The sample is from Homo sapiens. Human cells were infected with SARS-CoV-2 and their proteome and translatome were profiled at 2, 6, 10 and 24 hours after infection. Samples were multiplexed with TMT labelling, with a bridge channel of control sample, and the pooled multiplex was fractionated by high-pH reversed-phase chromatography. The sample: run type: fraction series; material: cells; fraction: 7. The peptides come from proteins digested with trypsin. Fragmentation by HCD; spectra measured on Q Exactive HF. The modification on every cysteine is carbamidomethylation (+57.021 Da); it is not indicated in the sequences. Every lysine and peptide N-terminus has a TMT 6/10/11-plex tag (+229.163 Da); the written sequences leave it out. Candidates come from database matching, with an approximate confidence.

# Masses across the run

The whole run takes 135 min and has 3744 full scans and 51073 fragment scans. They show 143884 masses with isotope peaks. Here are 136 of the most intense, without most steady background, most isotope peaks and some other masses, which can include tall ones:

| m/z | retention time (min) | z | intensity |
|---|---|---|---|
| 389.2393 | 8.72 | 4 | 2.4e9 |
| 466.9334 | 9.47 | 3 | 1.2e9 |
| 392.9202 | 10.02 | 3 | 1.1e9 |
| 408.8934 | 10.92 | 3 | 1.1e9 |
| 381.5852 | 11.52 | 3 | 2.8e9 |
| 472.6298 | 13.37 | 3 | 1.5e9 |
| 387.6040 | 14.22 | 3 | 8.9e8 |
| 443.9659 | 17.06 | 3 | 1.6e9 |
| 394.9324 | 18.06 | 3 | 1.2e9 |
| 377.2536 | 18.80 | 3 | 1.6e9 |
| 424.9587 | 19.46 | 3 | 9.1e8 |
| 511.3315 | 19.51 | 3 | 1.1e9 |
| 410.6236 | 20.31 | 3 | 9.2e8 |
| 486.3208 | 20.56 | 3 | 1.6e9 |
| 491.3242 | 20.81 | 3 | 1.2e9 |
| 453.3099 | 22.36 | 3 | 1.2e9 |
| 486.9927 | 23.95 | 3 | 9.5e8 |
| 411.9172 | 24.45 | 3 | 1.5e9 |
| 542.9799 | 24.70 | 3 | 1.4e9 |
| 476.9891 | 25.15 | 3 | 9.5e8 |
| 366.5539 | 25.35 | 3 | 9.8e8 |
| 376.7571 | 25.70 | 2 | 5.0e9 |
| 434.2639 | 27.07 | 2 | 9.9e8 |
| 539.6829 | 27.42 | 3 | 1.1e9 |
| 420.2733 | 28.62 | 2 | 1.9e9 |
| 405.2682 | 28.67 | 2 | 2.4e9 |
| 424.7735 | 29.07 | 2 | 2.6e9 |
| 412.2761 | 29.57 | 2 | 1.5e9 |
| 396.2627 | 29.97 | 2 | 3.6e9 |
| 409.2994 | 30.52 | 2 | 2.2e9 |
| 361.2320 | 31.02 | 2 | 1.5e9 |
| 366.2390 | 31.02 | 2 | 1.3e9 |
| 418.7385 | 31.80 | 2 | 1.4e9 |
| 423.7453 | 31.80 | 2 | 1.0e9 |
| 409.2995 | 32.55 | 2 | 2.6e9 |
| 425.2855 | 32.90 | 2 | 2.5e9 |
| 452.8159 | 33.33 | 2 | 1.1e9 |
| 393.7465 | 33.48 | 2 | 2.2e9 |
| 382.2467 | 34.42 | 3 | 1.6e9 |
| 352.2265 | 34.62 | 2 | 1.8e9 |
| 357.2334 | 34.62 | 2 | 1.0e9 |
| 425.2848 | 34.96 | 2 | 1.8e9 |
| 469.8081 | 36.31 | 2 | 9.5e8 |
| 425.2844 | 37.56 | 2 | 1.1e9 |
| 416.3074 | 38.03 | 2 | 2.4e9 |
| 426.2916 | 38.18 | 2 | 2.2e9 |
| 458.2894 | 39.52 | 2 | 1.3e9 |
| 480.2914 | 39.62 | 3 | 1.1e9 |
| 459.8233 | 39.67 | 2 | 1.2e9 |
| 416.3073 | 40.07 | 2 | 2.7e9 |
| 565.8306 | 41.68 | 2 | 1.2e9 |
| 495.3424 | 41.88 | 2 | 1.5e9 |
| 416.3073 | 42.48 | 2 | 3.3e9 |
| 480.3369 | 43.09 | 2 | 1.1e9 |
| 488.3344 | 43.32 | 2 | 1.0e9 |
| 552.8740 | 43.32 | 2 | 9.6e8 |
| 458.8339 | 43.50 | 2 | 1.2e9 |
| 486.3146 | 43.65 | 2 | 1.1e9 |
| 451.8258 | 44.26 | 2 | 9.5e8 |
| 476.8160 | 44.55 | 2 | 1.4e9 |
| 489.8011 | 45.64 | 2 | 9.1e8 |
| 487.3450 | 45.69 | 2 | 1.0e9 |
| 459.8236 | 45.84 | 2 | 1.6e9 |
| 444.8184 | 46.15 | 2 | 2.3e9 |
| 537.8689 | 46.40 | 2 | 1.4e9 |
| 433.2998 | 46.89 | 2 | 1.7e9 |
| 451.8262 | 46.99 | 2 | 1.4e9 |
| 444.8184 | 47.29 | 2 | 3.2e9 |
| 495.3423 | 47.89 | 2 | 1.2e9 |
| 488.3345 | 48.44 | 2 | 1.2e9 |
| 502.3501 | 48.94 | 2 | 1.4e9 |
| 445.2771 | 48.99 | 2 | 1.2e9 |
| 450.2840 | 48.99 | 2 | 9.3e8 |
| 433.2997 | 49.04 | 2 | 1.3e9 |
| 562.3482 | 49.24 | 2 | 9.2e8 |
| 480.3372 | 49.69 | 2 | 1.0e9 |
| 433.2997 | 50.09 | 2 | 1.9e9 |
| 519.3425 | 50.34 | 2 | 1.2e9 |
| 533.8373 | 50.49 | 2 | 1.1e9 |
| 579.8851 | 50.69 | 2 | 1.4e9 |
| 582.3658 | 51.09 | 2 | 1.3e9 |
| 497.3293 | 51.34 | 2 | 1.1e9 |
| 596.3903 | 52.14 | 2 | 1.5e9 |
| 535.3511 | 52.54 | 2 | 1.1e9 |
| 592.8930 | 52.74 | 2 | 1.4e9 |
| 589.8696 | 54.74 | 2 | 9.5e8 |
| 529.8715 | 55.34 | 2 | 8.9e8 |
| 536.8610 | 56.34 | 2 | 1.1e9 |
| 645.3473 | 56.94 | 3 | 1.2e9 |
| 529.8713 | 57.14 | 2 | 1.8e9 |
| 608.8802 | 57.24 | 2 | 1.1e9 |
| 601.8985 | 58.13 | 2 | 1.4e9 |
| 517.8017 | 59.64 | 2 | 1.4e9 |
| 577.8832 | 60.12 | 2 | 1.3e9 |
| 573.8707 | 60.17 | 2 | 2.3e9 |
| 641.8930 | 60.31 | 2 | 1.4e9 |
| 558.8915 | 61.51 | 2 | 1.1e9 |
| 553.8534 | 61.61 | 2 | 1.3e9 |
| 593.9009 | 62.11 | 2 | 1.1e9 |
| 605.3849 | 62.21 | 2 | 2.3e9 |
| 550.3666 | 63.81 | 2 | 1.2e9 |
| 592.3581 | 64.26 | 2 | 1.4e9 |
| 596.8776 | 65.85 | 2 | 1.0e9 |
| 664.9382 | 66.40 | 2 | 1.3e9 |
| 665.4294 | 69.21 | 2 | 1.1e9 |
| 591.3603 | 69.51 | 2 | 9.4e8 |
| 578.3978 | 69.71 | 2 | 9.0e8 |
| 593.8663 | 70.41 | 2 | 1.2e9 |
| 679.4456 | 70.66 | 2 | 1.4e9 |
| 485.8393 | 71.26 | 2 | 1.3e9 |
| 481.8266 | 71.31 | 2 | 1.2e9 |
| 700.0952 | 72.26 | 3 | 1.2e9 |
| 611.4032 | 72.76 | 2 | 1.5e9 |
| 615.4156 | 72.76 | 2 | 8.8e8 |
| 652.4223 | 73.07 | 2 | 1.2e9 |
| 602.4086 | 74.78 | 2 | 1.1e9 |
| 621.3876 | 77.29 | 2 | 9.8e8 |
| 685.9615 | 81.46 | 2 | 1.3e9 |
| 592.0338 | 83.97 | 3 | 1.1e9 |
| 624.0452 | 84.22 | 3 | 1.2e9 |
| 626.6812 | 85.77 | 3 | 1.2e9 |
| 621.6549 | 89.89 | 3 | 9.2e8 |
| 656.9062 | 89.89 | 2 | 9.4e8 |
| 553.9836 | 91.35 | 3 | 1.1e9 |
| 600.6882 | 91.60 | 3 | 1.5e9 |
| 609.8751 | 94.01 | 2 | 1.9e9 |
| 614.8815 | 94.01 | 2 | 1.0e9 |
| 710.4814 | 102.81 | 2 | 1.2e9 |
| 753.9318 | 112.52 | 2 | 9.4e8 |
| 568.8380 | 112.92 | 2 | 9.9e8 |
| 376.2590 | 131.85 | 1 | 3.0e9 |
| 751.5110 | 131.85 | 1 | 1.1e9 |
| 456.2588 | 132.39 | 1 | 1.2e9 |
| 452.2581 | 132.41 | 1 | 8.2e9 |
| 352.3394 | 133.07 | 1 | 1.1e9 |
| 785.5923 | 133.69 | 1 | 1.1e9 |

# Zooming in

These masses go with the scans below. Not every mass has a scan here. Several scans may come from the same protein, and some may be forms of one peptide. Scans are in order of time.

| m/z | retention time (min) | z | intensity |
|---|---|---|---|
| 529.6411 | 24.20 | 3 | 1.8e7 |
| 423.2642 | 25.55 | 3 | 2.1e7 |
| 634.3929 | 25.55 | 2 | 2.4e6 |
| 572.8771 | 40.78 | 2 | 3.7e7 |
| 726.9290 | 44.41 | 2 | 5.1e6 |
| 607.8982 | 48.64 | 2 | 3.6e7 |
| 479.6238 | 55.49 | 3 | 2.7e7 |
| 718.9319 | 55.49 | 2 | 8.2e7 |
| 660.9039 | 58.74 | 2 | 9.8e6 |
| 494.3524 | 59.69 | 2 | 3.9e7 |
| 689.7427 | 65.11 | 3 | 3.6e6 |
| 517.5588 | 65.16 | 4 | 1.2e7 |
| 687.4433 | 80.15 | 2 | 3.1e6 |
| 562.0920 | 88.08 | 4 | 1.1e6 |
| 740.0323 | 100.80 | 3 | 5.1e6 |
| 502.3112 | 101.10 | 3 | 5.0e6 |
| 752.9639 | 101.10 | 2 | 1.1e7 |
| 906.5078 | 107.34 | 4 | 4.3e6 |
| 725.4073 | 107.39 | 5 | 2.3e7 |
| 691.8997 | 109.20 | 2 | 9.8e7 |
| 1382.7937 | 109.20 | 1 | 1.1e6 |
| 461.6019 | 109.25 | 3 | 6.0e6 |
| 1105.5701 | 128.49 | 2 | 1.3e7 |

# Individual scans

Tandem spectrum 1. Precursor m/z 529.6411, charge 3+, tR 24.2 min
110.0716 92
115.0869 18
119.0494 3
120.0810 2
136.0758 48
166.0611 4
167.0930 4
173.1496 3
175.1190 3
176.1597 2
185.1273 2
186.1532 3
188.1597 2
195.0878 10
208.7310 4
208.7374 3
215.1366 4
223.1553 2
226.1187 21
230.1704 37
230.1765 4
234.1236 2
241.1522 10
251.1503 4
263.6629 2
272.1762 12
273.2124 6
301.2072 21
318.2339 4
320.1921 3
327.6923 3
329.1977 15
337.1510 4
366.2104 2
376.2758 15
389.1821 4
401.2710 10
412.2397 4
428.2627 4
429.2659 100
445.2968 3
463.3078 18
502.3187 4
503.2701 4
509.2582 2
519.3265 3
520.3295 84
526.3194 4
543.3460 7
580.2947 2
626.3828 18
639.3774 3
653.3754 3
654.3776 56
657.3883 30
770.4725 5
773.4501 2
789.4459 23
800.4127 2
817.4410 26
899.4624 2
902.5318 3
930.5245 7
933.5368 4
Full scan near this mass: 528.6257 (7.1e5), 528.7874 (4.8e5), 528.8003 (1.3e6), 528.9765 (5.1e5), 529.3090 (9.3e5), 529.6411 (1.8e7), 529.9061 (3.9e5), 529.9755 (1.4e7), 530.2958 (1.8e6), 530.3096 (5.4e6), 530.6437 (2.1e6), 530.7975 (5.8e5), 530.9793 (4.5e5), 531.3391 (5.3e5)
Annotated peaks:
mz,ion
376.2758,y1
463.3078,y2
520.3295,y3
657.3883,y4
329.1977,y4^2+
770.4725,y5
933.5368,y6
301.2072,b1
429.2659,b2
526.3194,b3
654.3776,b4
817.4410,b5
930.5245,b6
445.2968,y2-H2O
223.1553,y2-H2O^2+
502.3187,y3-H2O
639.3774,y4-H2O
320.1921,y4-H2O^2+
412.2397,b2-NH3
800.4127,b5-NH3
273.2124,a1
401.2710,a2
626.3828,a4
789.4459,a5
902.5318,a6
167.0930,int. HG-CO
195.0878,int. HG
226.1187,int. QP
251.1503,int. LH
389.1821,int. PQY
110.0716,imm. H
136.0758,imm. Y
230.1704,cleaved tag
Sequences that fit:
1) AQPQYLHGSK - confident, 99%

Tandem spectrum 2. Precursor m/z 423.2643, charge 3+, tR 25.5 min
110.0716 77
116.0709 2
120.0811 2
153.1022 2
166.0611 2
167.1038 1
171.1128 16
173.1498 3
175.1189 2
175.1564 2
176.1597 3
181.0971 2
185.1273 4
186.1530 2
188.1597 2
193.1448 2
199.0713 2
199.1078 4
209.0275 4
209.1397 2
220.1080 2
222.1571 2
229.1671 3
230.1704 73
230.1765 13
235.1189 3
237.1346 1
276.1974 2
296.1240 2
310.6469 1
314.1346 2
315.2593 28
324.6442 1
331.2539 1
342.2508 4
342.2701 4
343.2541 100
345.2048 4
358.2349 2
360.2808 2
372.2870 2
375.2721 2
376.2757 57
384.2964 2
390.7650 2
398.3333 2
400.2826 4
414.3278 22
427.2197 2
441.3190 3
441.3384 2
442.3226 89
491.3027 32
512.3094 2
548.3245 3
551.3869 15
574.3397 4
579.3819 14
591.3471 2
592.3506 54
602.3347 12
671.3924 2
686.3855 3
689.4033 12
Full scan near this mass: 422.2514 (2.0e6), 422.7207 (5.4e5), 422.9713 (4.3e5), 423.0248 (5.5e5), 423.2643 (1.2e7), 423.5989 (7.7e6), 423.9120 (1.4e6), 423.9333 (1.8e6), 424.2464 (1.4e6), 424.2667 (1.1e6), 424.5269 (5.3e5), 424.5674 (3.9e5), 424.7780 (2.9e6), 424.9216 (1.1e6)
Annotated peaks:
mz,ion
376.2757,y1
491.3027,y2
592.3506,y3
689.4033,y4
345.2048,y4^2+
343.2541,b1
442.3226,b2
579.3819,b3
574.3397,y3-H2O
671.3924,y4-H2O
315.2593,a1
414.3278,a2
551.3869,a3
171.1128,int. PT-CO
181.0971,int. PT-H2O
199.1078,int. PT
209.1397,int. VH-CO
235.1189,int. HP
237.1346,int. VH
296.1240,int. PTD-H2O
314.1346,int. PTD
110.0716,imm. H
230.1704,cleaved tag
Sequences that fit:
1) LVHPTDK - confident, 99%

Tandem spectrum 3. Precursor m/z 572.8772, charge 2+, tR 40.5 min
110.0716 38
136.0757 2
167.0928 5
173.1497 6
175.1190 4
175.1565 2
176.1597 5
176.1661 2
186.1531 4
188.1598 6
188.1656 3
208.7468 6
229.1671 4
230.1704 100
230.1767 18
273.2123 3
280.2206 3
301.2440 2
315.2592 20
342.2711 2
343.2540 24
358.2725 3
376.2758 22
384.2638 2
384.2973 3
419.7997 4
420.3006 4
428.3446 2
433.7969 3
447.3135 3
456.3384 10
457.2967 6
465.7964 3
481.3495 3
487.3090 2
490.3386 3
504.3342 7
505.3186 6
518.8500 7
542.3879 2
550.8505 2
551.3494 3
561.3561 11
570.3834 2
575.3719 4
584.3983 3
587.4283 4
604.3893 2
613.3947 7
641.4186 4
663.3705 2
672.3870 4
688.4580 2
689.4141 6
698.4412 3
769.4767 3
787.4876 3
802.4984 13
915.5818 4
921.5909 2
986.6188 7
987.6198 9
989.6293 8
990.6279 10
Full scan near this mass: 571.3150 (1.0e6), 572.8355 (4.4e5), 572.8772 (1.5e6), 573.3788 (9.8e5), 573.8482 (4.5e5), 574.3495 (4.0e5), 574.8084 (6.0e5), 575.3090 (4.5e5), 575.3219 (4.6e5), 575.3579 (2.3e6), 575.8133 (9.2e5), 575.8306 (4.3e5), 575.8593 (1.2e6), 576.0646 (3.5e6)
Annotated peaks:
mz,ion
376.2758,y1
447.3135,y2
504.3342,y3
561.3561,y4
689.4141,y5
802.4984,y6
343.2540,b1
456.3384,b2
584.3983,b3
641.4186,b4
698.4412,b5
769.4767,b6
487.3090,y3-NH3
672.3870,y5-NH3
315.2592,a1
428.3446,a2
230.1704,cleaved tag
Sequences that fit:
1) ILQGGAK - confident, 99%

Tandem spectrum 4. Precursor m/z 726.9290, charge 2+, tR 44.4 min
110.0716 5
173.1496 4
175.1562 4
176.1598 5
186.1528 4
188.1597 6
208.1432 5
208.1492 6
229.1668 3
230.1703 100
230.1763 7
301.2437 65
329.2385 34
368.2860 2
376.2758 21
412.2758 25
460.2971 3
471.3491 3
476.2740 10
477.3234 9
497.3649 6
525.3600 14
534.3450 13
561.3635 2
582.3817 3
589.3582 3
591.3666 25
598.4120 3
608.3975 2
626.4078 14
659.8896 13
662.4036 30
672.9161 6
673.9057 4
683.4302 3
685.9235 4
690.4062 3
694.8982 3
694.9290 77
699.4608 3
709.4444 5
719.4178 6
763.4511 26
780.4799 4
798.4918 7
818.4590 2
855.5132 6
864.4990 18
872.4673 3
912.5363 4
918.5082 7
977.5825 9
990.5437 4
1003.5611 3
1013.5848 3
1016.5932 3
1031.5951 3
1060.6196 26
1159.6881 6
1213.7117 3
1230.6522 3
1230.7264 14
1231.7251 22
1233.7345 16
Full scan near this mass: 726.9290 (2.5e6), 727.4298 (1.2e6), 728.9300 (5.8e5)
Annotated peaks:
mz,ion
376.2758,y1
477.3234,y2
534.3450,y3
591.3666,y4
662.4036,y5
763.4511,y6
864.4990,y7
977.5825,y8
329.2385,b1
476.2740,b2
589.3582,b3
690.4062,b4
460.2971,y2-NH3
1060.6196,y9-CH4SO
412.2758,b2-CH4SO
525.3600,b3-CH4SO
626.4078,b4-CH4SO
798.4918,b6-CH4SO
855.5132,b7-CH4SO
912.5363,b8-CH4SO
1013.5848,b9-CH4SO
301.2437,a1
561.3635,a3
694.9290,parent-CH4SO^2+
230.1703,cleaved tag
Sequences that fit:
1) VM[Oxidation]LTTAGGTK - confident, 99%

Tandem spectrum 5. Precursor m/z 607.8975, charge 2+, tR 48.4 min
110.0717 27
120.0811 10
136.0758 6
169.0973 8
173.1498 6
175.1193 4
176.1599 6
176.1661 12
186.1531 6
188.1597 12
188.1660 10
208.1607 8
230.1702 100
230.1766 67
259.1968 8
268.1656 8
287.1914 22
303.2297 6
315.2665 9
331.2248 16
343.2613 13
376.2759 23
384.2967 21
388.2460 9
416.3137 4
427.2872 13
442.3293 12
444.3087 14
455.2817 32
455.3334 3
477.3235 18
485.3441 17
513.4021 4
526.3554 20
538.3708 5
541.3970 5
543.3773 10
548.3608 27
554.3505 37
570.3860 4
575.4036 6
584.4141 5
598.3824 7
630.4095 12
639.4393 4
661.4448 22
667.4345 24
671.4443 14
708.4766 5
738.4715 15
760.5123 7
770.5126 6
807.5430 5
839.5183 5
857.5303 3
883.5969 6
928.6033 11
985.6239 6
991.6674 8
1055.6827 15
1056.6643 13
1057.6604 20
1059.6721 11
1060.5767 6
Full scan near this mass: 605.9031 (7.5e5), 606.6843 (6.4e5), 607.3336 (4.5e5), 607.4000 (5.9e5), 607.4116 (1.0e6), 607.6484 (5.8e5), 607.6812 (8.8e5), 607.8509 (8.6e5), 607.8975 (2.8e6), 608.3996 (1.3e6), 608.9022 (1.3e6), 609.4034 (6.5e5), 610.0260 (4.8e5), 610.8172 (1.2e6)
Annotated peaks:
mz,ion
376.2759,y1
477.3235,y2
548.3608,y3
661.4448,y4
331.2248,y4^2+
760.5123,y5
928.6033,y7
287.1914,b1
455.2817,b3
554.3505,b4
667.4345,b5
738.4715,b6
839.5183,b7
259.1968,a1
427.2872,a3
526.3554,a4
639.4393,a5
268.1656,int. PAV
230.1702,cleaved tag
Sequences that fit:
1) GPAVLATK - confident, 99%

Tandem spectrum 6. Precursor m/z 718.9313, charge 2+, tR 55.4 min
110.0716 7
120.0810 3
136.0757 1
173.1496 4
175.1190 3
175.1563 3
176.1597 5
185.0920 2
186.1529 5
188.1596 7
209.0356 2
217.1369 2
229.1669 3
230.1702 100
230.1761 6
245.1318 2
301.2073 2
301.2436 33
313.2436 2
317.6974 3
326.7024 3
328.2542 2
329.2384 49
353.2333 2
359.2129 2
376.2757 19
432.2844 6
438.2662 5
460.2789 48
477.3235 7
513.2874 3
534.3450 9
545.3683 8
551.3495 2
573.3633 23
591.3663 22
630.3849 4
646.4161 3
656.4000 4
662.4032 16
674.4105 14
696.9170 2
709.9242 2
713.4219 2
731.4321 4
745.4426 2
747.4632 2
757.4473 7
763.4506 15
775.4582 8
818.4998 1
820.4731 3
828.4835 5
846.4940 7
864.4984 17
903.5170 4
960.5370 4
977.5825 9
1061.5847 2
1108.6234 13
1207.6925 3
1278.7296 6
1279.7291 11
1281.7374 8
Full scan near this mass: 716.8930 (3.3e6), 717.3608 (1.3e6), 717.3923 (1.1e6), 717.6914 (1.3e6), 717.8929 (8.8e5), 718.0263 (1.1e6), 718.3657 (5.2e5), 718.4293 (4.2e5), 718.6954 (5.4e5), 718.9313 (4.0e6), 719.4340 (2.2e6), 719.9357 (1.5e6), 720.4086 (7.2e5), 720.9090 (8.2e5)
Relative to scan 4, the neutral mass is about 16.00 Da lighter. Recurring here: scan 4's y1, y2, y3, y4, y5, y6, y7 and y8. Shifted by that mass: that scan's b2 to 460.2789, b3 to 573.3633, b4 to 674.4105.
Annotated peaks:
mz,ion
376.2757,y1
477.3235,y2
534.3450,y3
591.3663,y4
662.4032,y5
763.4506,y6
864.4984,y7
977.5825,y8
1108.6234,y9
329.2384,b1
460.2789,b2
573.3633,b3
674.4105,b4
775.4582,b5
846.4940,b6
903.5170,b7
960.5370,b8
1061.5847,b9
745.4426,y6-H2O
656.4000,b4-H2O
757.4473,b5-H2O
828.4835,b6-H2O
301.2436,a1
432.2844,a2
545.3683,a3
646.4161,a4
747.4632,a5
818.4998,a6
709.9242,parent-H2O^2+
217.1369,int. ML-CO
245.1318,int. ML
230.1702,cleaved tag
Sequences that fit:
1) VMLTTAGGTK - confident, 99%

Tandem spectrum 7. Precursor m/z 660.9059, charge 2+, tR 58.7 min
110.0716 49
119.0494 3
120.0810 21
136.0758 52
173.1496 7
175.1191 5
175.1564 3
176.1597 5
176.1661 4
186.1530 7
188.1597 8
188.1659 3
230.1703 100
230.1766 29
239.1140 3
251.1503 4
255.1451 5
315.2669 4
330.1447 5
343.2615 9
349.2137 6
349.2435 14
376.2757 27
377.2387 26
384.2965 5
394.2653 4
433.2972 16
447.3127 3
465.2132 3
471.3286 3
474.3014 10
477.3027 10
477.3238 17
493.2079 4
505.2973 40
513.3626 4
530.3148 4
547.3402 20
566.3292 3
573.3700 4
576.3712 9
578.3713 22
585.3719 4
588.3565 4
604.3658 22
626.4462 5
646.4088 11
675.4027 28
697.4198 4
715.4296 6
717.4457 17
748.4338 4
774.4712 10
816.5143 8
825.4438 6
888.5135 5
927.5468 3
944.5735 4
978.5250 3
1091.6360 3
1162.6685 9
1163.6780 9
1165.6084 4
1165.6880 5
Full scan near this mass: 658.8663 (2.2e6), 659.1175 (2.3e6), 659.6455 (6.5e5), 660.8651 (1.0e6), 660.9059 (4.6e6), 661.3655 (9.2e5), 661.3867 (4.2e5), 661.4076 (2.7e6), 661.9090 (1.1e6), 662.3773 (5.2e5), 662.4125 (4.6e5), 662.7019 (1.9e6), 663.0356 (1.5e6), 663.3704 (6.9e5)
Annotated peaks:
mz,ion
376.2757,y1
433.2972,y2
547.3402,y3
646.4088,y4
717.4457,y5
816.5143,y6
944.5735,y7
377.2387,b1
505.2973,b2
604.3658,b3
675.4027,b4
774.4712,b5
888.5135,b6
530.3148,y3-NH3
927.5468,y7-NH3
349.2435,a1
477.3027,a2
576.3712,a3
120.0810,imm. F
230.1703,cleaved tag
Sequences that fit:
1) FQVAVNGK - confident, 99%

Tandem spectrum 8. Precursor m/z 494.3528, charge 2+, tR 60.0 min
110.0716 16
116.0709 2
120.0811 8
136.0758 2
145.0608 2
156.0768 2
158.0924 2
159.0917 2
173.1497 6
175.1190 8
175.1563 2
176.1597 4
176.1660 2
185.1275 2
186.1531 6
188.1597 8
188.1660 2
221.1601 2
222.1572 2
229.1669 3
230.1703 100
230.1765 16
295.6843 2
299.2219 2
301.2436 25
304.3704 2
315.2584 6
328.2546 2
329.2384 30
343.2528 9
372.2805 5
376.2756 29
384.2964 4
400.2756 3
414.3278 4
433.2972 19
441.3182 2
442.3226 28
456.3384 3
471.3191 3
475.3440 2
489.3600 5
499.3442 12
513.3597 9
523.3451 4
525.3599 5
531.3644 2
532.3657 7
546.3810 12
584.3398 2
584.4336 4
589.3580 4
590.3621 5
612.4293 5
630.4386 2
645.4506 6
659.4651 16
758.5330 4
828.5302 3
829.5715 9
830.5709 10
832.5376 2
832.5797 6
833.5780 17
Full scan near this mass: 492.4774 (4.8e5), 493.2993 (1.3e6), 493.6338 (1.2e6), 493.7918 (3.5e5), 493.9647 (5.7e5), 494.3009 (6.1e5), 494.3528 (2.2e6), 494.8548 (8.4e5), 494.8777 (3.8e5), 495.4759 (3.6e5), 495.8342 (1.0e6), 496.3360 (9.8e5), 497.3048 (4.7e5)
Annotated peaks: nothing assigned
Sequences that fit: unidentified

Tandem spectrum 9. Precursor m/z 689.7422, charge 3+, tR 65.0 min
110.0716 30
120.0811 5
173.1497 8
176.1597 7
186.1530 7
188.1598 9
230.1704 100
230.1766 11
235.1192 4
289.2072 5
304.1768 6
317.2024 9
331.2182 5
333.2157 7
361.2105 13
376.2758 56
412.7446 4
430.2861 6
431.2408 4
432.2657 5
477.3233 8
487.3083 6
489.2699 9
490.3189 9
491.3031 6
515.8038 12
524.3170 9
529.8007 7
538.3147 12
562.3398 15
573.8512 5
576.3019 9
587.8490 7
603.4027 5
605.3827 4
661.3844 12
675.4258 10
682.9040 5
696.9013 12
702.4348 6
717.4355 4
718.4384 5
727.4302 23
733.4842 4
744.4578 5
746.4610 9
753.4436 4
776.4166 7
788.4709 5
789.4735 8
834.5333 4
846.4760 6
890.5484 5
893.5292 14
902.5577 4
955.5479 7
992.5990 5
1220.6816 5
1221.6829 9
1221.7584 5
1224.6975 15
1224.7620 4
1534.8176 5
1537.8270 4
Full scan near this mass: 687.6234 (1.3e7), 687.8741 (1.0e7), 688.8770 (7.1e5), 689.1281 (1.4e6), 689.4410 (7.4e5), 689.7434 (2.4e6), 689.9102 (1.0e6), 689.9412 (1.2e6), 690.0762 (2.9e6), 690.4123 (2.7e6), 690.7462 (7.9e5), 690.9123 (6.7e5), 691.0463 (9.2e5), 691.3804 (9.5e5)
Annotated peaks:
mz,ion
376.2758,y1
491.3031,y2
562.3398,y3
675.4258,y4
746.4610,y5
893.5292,y6
992.5990,y7
317.2024,b1
430.2861,b2
487.3083,b3
744.4578,b5
538.3147,b8^2+
587.8490,b9^2+
661.3844,b10^2+
696.9013,b11^2+
753.4436,b12^2+
846.4760,b14^2+
727.4302,b5-NH3
412.7446,b6-NH3^2+
529.8007,b8-NH3^2+
289.2072,a1
235.1192,int. PH
431.2408,int. PPHV
110.0716,imm. H
120.0811,imm. F
230.1704,cleaved tag
Sequences that fit:
1) SLGTRPPHVFAIADK - confident, 99%

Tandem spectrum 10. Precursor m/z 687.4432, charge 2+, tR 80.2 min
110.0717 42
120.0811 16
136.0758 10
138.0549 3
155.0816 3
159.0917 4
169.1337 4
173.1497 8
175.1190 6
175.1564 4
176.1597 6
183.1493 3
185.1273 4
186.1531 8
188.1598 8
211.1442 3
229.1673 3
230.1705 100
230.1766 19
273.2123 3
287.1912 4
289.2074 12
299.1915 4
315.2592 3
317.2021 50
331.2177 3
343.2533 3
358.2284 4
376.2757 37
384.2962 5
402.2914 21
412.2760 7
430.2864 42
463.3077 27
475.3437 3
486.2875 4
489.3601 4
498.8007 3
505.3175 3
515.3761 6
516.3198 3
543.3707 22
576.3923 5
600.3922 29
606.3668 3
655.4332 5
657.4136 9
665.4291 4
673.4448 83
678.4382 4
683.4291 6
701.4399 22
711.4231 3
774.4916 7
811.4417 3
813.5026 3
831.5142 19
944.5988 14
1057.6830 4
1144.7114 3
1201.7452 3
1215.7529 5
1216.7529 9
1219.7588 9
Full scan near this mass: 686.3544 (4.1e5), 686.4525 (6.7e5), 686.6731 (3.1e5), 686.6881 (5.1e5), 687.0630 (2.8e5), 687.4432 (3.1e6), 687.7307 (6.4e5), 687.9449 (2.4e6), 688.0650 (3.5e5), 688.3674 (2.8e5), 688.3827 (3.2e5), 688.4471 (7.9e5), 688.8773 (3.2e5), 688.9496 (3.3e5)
Annotated peaks:
mz,ion
376.2757,y1
463.3077,y2
576.3923,y3
673.4448,y4
774.4916,y5
831.5142,y6
944.5988,y7
1057.6830,y8
317.2021,b1
430.2864,b2
543.3707,b3
600.3922,b4
701.4399,b5
655.4332,y4-H2O
813.5026,y6-H2O
412.2760,b2-H2O
683.4291,b5-H2O
289.2074,a1
402.2914,a2
515.3761,a3
678.4382,parent-H2O^2+
183.1493,int. PL-CO
211.1442,int. PL
230.1705,cleaved tag
Sequences that fit:
1) SILGTPLSK - confident, 99%

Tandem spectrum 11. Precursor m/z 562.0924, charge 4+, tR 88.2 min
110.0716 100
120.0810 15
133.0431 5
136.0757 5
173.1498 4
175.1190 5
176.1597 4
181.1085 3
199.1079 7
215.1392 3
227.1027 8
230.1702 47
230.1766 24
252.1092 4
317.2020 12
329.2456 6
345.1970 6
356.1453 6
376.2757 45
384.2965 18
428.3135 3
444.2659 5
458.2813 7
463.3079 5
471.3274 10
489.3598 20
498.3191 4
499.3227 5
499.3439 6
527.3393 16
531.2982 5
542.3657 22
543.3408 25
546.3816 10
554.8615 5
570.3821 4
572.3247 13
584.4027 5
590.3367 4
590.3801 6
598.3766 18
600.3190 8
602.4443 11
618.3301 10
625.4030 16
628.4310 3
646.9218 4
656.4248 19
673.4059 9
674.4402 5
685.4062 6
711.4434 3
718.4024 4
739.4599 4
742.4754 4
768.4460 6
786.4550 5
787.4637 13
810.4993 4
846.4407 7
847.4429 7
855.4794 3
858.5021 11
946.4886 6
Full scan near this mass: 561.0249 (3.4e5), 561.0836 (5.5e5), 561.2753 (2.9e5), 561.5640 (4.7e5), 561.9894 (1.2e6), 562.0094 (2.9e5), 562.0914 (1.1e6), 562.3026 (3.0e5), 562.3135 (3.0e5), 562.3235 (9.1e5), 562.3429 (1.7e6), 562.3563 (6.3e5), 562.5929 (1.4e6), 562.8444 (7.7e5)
Annotated peaks:
mz,ion
376.2757,y1
498.3191,y6^2+
554.8615,y7^2+
590.3801,y8^2+
646.9218,y9^2+
711.4434,y10^2+
317.2020,b1
527.3393,b3
598.3766,b4
628.4310,y3-NH3
742.4754,y4-NH3
499.3439,a3
570.3821,a4
356.1453,int. PEE
110.0716,imm. H
230.1702,cleaved tag
Sequences that fit:
1) SPIAPEELALVHNLRK - confident, 98%

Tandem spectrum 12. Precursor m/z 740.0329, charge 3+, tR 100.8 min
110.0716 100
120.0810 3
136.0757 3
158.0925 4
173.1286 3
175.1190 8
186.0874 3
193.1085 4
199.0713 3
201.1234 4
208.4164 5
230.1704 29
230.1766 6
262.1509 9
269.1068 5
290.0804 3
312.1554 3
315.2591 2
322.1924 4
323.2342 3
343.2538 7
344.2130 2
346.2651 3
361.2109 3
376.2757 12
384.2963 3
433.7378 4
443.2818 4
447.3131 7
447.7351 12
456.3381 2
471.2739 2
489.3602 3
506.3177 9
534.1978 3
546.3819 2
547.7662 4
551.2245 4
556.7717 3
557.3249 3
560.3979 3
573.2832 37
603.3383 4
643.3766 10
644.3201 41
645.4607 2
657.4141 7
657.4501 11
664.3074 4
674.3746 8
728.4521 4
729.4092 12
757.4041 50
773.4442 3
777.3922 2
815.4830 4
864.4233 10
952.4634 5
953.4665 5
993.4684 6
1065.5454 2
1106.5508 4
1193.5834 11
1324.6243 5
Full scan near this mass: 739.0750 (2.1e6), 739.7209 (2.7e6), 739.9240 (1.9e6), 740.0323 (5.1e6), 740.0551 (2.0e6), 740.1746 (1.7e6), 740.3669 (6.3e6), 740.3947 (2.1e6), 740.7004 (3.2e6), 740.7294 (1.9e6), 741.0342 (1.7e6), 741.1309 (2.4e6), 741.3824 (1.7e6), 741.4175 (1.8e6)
Annotated peaks:
mz,ion
175.1190,y1
262.1509,y2
551.2245,y4
664.3074,y5
777.3922,y6
864.4233,y7
993.4684,y8
1106.5508,y9
1193.5834,y10
1324.6243,y11
344.2130,b1
573.2832,b3
644.3201,b4
757.4041,b5
447.7351,b6^2+
556.7717,b8^2+
158.0925,y1-NH3
534.1978,y4-NH3
547.7662,b8-H2O^2+
729.4092,a5
173.1286,int. SL-CO
201.1234,int. SL
269.1068,int. HM
290.0804,int. CE
110.0716,imm. H
230.1704,cleaved tag
Sequences that fit:
1) NNDALHMSLESLICESR - confident, 99%
Likely co-fragmented peptide: MIEAVQNHIGSLNWGYR, 3+, precursor 739.72. Ions: b3 603.3383, b4 674.3746, b5 773.4442, y8 952.4634, y9 1065.5454

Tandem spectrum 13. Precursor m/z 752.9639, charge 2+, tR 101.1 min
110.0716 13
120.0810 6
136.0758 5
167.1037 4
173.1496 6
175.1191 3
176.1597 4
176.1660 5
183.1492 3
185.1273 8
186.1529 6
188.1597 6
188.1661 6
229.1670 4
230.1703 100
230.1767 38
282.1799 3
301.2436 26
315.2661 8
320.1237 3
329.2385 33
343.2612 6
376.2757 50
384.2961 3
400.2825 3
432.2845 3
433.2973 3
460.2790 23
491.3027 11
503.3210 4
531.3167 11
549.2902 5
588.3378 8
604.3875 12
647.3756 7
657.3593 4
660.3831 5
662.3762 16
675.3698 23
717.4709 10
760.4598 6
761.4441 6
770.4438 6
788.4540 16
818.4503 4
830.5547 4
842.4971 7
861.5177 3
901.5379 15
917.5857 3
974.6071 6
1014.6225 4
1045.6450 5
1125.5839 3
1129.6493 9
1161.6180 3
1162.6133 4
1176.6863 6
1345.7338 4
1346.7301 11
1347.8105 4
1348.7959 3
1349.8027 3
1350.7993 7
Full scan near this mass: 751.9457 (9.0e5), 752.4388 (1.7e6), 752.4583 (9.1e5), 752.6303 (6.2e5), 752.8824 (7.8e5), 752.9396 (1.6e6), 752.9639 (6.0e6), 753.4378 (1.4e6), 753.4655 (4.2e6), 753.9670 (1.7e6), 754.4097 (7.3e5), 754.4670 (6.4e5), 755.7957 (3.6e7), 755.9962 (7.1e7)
Annotated peaks:
mz,ion
376.2757,y1
491.3027,y2
604.3875,y3
717.4709,y4
830.5547,y5
917.5857,y6
974.6071,y7
1045.6450,y8
1176.6863,y9
329.2385,b1
460.2790,b2
531.3167,b3
588.3378,b4
675.3698,b5
788.4540,b6
901.5379,b7
1014.6225,b8
1129.6493,b9
657.3593,b5-H2O
770.4438,b6-H2O
301.2436,a1
432.2845,a2
503.3210,a3
647.3756,a5
760.4598,a6
230.1703,cleaved tag
Sequences that fit:
1) VMAGSLLLDK - confident, 99%

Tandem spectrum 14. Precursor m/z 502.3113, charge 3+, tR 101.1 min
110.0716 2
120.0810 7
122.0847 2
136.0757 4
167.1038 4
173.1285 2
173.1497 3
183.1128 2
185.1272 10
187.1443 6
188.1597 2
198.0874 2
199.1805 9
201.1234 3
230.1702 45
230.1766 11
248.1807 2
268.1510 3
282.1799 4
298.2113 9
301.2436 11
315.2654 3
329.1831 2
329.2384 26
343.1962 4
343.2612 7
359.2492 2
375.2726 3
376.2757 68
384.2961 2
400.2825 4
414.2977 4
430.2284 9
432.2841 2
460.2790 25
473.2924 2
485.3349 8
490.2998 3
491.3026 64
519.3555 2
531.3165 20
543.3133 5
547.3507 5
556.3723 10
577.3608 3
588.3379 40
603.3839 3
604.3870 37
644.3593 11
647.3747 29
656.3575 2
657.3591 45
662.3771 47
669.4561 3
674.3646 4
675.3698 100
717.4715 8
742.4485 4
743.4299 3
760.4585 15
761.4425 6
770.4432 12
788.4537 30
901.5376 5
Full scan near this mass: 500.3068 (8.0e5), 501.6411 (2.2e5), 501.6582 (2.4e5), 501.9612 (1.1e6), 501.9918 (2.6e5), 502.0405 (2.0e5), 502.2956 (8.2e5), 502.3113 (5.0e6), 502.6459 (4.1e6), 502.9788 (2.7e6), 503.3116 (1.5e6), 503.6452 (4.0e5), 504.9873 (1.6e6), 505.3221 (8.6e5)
The same neutral mass as scan 13, at another charge and at about the same time. Shared peaks include that scan's b4, b5, b6, b7, y1, y2, y3 and y4.
Annotated peaks:
mz,ion
376.2757,y1
491.3026,y2
604.3870,y3
717.4715,y4
329.2384,b1
460.2790,b2
531.3165,b3
588.3379,b4
675.3698,b5
788.4537,b6
901.5376,b7
359.2492,y1-NH3
473.2924,y2-H2O
657.3591,b5-H2O
770.4432,b6-H2O
301.2436,a1
432.2841,a2
647.3747,a5
760.4585,a6
173.1285,int. SL-CO
183.1128,int. SL-H2O
201.1234,int. SL
329.1831,int. AGSL
230.1702,cleaved tag
Sequences that fit:
1) VMAGSLLLDK - confident, 99%

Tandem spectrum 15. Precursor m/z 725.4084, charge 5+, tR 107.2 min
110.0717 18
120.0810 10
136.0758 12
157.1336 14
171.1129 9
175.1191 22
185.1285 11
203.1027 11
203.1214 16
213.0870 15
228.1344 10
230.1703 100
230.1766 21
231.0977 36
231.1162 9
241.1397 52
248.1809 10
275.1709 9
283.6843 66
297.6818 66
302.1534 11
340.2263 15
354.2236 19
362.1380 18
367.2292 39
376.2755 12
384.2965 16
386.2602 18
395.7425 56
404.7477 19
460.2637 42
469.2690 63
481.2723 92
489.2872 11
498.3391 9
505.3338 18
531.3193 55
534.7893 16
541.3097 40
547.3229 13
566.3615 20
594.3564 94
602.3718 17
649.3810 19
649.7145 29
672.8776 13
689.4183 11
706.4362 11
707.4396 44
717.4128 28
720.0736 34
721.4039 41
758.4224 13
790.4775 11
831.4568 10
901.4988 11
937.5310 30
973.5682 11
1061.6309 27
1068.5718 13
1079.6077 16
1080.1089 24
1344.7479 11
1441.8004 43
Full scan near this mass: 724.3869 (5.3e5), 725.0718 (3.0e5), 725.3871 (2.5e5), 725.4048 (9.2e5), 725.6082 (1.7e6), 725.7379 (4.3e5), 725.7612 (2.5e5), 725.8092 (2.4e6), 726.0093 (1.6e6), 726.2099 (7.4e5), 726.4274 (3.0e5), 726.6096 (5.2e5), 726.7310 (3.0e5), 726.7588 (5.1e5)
Annotated peaks:
mz,ion
175.1191,y1
541.3097,y5
1061.6309,y7
531.3193,y7^2+
1344.7479,y10
672.8776,y10^2+
1441.8004,y11
721.4039,y11^2+
973.5682,y13^2+
649.3810,y13^3+
1079.6077,y15^2+
720.0736,y15^3+
367.2292,b1
481.2723,b2
241.1397,b2^2+
594.3564,b3
297.6818,b3^2+
707.4396,b4
354.2236,b4^2+
404.7477,b5^2+
937.5310,b6
469.2690,b6^2+
1068.5718,b7
534.7893,b7^2+
790.4775,b5-H2O
395.7425,b5-H2O^2+
460.2637,b6-H2O^2+
566.3615,a3
157.1336,int. AL-CO
171.1129,int. VA
185.1285,int. AL
203.1027,int. TE-CO
203.1214,int. MV-CO
213.0870,int. PD
228.1344,int. NL
231.0977,int. TE
231.1162,int. MV
302.1534,int. MVA
362.1380,int. TEM
505.3338,int. FK
717.4128,int. PDFK
901.4988,int. PPADYK
110.0717,imm. H
120.0810,imm. F
136.0758,imm. Y
230.1703,cleaved tag
649.7145,y13^3+ iso1
1080.1089,y15^2+ iso1
Sequences that fit:
1) HNLITEMVALNPDFKPPADYKPPATR - confident, 99%

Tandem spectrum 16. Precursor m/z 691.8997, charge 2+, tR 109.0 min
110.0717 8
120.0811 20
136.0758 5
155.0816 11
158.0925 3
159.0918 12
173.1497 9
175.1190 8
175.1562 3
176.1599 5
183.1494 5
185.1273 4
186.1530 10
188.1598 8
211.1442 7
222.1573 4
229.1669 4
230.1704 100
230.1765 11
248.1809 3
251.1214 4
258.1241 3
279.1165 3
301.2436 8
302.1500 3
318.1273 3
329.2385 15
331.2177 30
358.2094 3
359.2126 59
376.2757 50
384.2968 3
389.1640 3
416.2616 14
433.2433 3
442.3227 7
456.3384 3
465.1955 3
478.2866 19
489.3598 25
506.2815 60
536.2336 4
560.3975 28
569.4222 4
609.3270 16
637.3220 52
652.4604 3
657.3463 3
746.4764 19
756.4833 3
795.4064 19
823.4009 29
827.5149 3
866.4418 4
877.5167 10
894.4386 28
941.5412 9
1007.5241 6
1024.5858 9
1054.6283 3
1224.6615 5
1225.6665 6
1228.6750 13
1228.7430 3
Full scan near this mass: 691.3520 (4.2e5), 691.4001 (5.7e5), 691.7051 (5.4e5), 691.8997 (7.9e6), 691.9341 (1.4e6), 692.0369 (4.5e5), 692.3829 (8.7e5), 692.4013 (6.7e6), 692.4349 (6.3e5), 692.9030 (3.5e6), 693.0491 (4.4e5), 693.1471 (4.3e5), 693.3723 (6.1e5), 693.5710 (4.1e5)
Annotated peaks:
mz,ion
376.2757,y1
489.3598,y2
560.3975,y3
746.4764,y4
877.5167,y5
1024.5858,y6
359.2126,b1
506.2815,b2
637.3220,b3
823.4009,b4
894.4386,b5
1007.5241,b6
331.2177,a1
478.2866,a2
609.3270,a3
795.4064,a4
866.4418,a5
185.1273,int. AL
251.1214,int. FM-CO
258.1241,int. WA
279.1165,int. FM
318.1273,int. MW
389.1640,int. MWA
465.1955,int. FMW
536.2336,int. FMWA
120.0811,imm. F
159.0918,imm. W
230.1704,cleaved tag
Sequences that fit:
1) EFMWALK - confident, 99%

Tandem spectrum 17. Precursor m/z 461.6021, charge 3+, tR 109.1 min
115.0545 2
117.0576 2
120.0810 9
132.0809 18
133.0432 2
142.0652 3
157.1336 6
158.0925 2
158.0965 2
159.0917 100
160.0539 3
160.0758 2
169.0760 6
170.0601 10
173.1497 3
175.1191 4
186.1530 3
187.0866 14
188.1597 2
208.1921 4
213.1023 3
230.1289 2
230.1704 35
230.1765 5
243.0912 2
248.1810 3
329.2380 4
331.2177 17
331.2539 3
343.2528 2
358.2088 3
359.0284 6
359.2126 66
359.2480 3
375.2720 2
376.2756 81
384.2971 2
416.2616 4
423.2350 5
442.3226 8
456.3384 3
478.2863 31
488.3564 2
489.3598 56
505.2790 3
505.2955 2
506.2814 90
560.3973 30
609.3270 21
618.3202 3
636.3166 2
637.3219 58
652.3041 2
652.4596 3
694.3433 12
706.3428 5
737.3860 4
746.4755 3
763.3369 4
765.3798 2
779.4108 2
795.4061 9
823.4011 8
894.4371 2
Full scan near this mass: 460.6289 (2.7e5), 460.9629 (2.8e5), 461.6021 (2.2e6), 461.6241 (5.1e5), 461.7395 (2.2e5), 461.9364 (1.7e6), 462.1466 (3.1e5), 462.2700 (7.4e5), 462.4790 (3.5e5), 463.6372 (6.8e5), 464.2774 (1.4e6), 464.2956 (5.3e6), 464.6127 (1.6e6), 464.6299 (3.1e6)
The same neutral mass as scan 16, at another charge and at about the same time. Recurring here: scan 16's b2, b3, b4, b5, y1, y2, y3 and y4.
Annotated peaks:
mz,ion
376.2756,y1
489.3598,y2
560.3973,y3
746.4755,y4
359.2126,b1
506.2814,b2
637.3219,b3
823.4011,b4
894.4371,b5
359.2480,y1-NH3
331.2177,a1
478.2863,a2
609.3270,a3
795.4061,a4
120.0810,imm. F
159.0917,imm. W
230.1704,cleaved tag
Sequences that fit:
1) EFMWALK - confident, 99%

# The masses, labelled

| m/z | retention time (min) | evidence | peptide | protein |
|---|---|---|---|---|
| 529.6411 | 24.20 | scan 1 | AQPQYLHGSK | CYFIP1 |
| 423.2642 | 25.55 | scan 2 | LVHPTDK | CYFIP1 (or a close relative) |
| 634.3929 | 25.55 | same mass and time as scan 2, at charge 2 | LVHPTDK | CYFIP1 (or a close relative) |
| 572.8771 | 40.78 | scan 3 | ILQGGAK | STOM |
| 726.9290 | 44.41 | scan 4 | VM[Oxidation]LTTAGGTK | MYO6 |
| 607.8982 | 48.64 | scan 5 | GPAVLATK | MYO6 |
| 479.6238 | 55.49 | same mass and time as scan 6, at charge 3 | VMLTTAGGTK | MYO6 |
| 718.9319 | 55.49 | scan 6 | VMLTTAGGTK | MYO6 |
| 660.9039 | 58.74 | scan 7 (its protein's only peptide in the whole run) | FQVAVNGK | LGALS8 (rests on one peptide) |
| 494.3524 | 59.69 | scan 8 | unknown | - |
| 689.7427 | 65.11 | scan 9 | SLGTRPPHVFAIADK | MYO6 |
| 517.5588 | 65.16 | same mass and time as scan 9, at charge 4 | SLGTRPPHVFAIADK | MYO6 |
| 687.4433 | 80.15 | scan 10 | SILGTPLSK | MTMR10 |
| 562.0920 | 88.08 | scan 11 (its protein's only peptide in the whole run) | SPIAPEELALVHNLRK | DAP3 (rests on one peptide) |
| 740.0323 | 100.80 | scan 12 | NNDALHMSLESLICESR | MYO6 |
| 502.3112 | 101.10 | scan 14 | VMAGSLLLDK | CYFIP1 |
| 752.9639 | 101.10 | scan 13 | VMAGSLLLDK | CYFIP1 |
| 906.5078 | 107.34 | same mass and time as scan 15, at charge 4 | HNLITEMVALNPDFKPPADYKPPATR | SF1 |
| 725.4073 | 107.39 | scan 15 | HNLITEMVALNPDFKPPADYKPPATR | SF1 |
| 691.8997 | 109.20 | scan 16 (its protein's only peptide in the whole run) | EFMWALK | MTPN (rests on one peptide) |
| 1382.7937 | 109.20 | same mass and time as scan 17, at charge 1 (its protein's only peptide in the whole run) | EFMWALK | MTPN (rests on one peptide) |
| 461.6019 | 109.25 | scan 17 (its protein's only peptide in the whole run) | EFMWALK | MTPN (rests on one peptide) |
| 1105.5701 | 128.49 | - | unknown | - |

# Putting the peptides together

- Scans 1, 2, 13 and 14: 3 peptides of Cytoplasmic FMR1-interacting protein 1 (CYFIP1, Q7L576). These scans cover residues 416-422, 716-725 and 883-892 of its 1253 residues. 1 of the peptides could also come from a close relative.
- Scans 4, 5, 6, 9 and 12: 4 peptides of Unconventional myosin-VI (MYO6, Q9UM54). These scans cover residues 119-133, 394-403, 597-613 and 1069-1076 of its 1294 residues.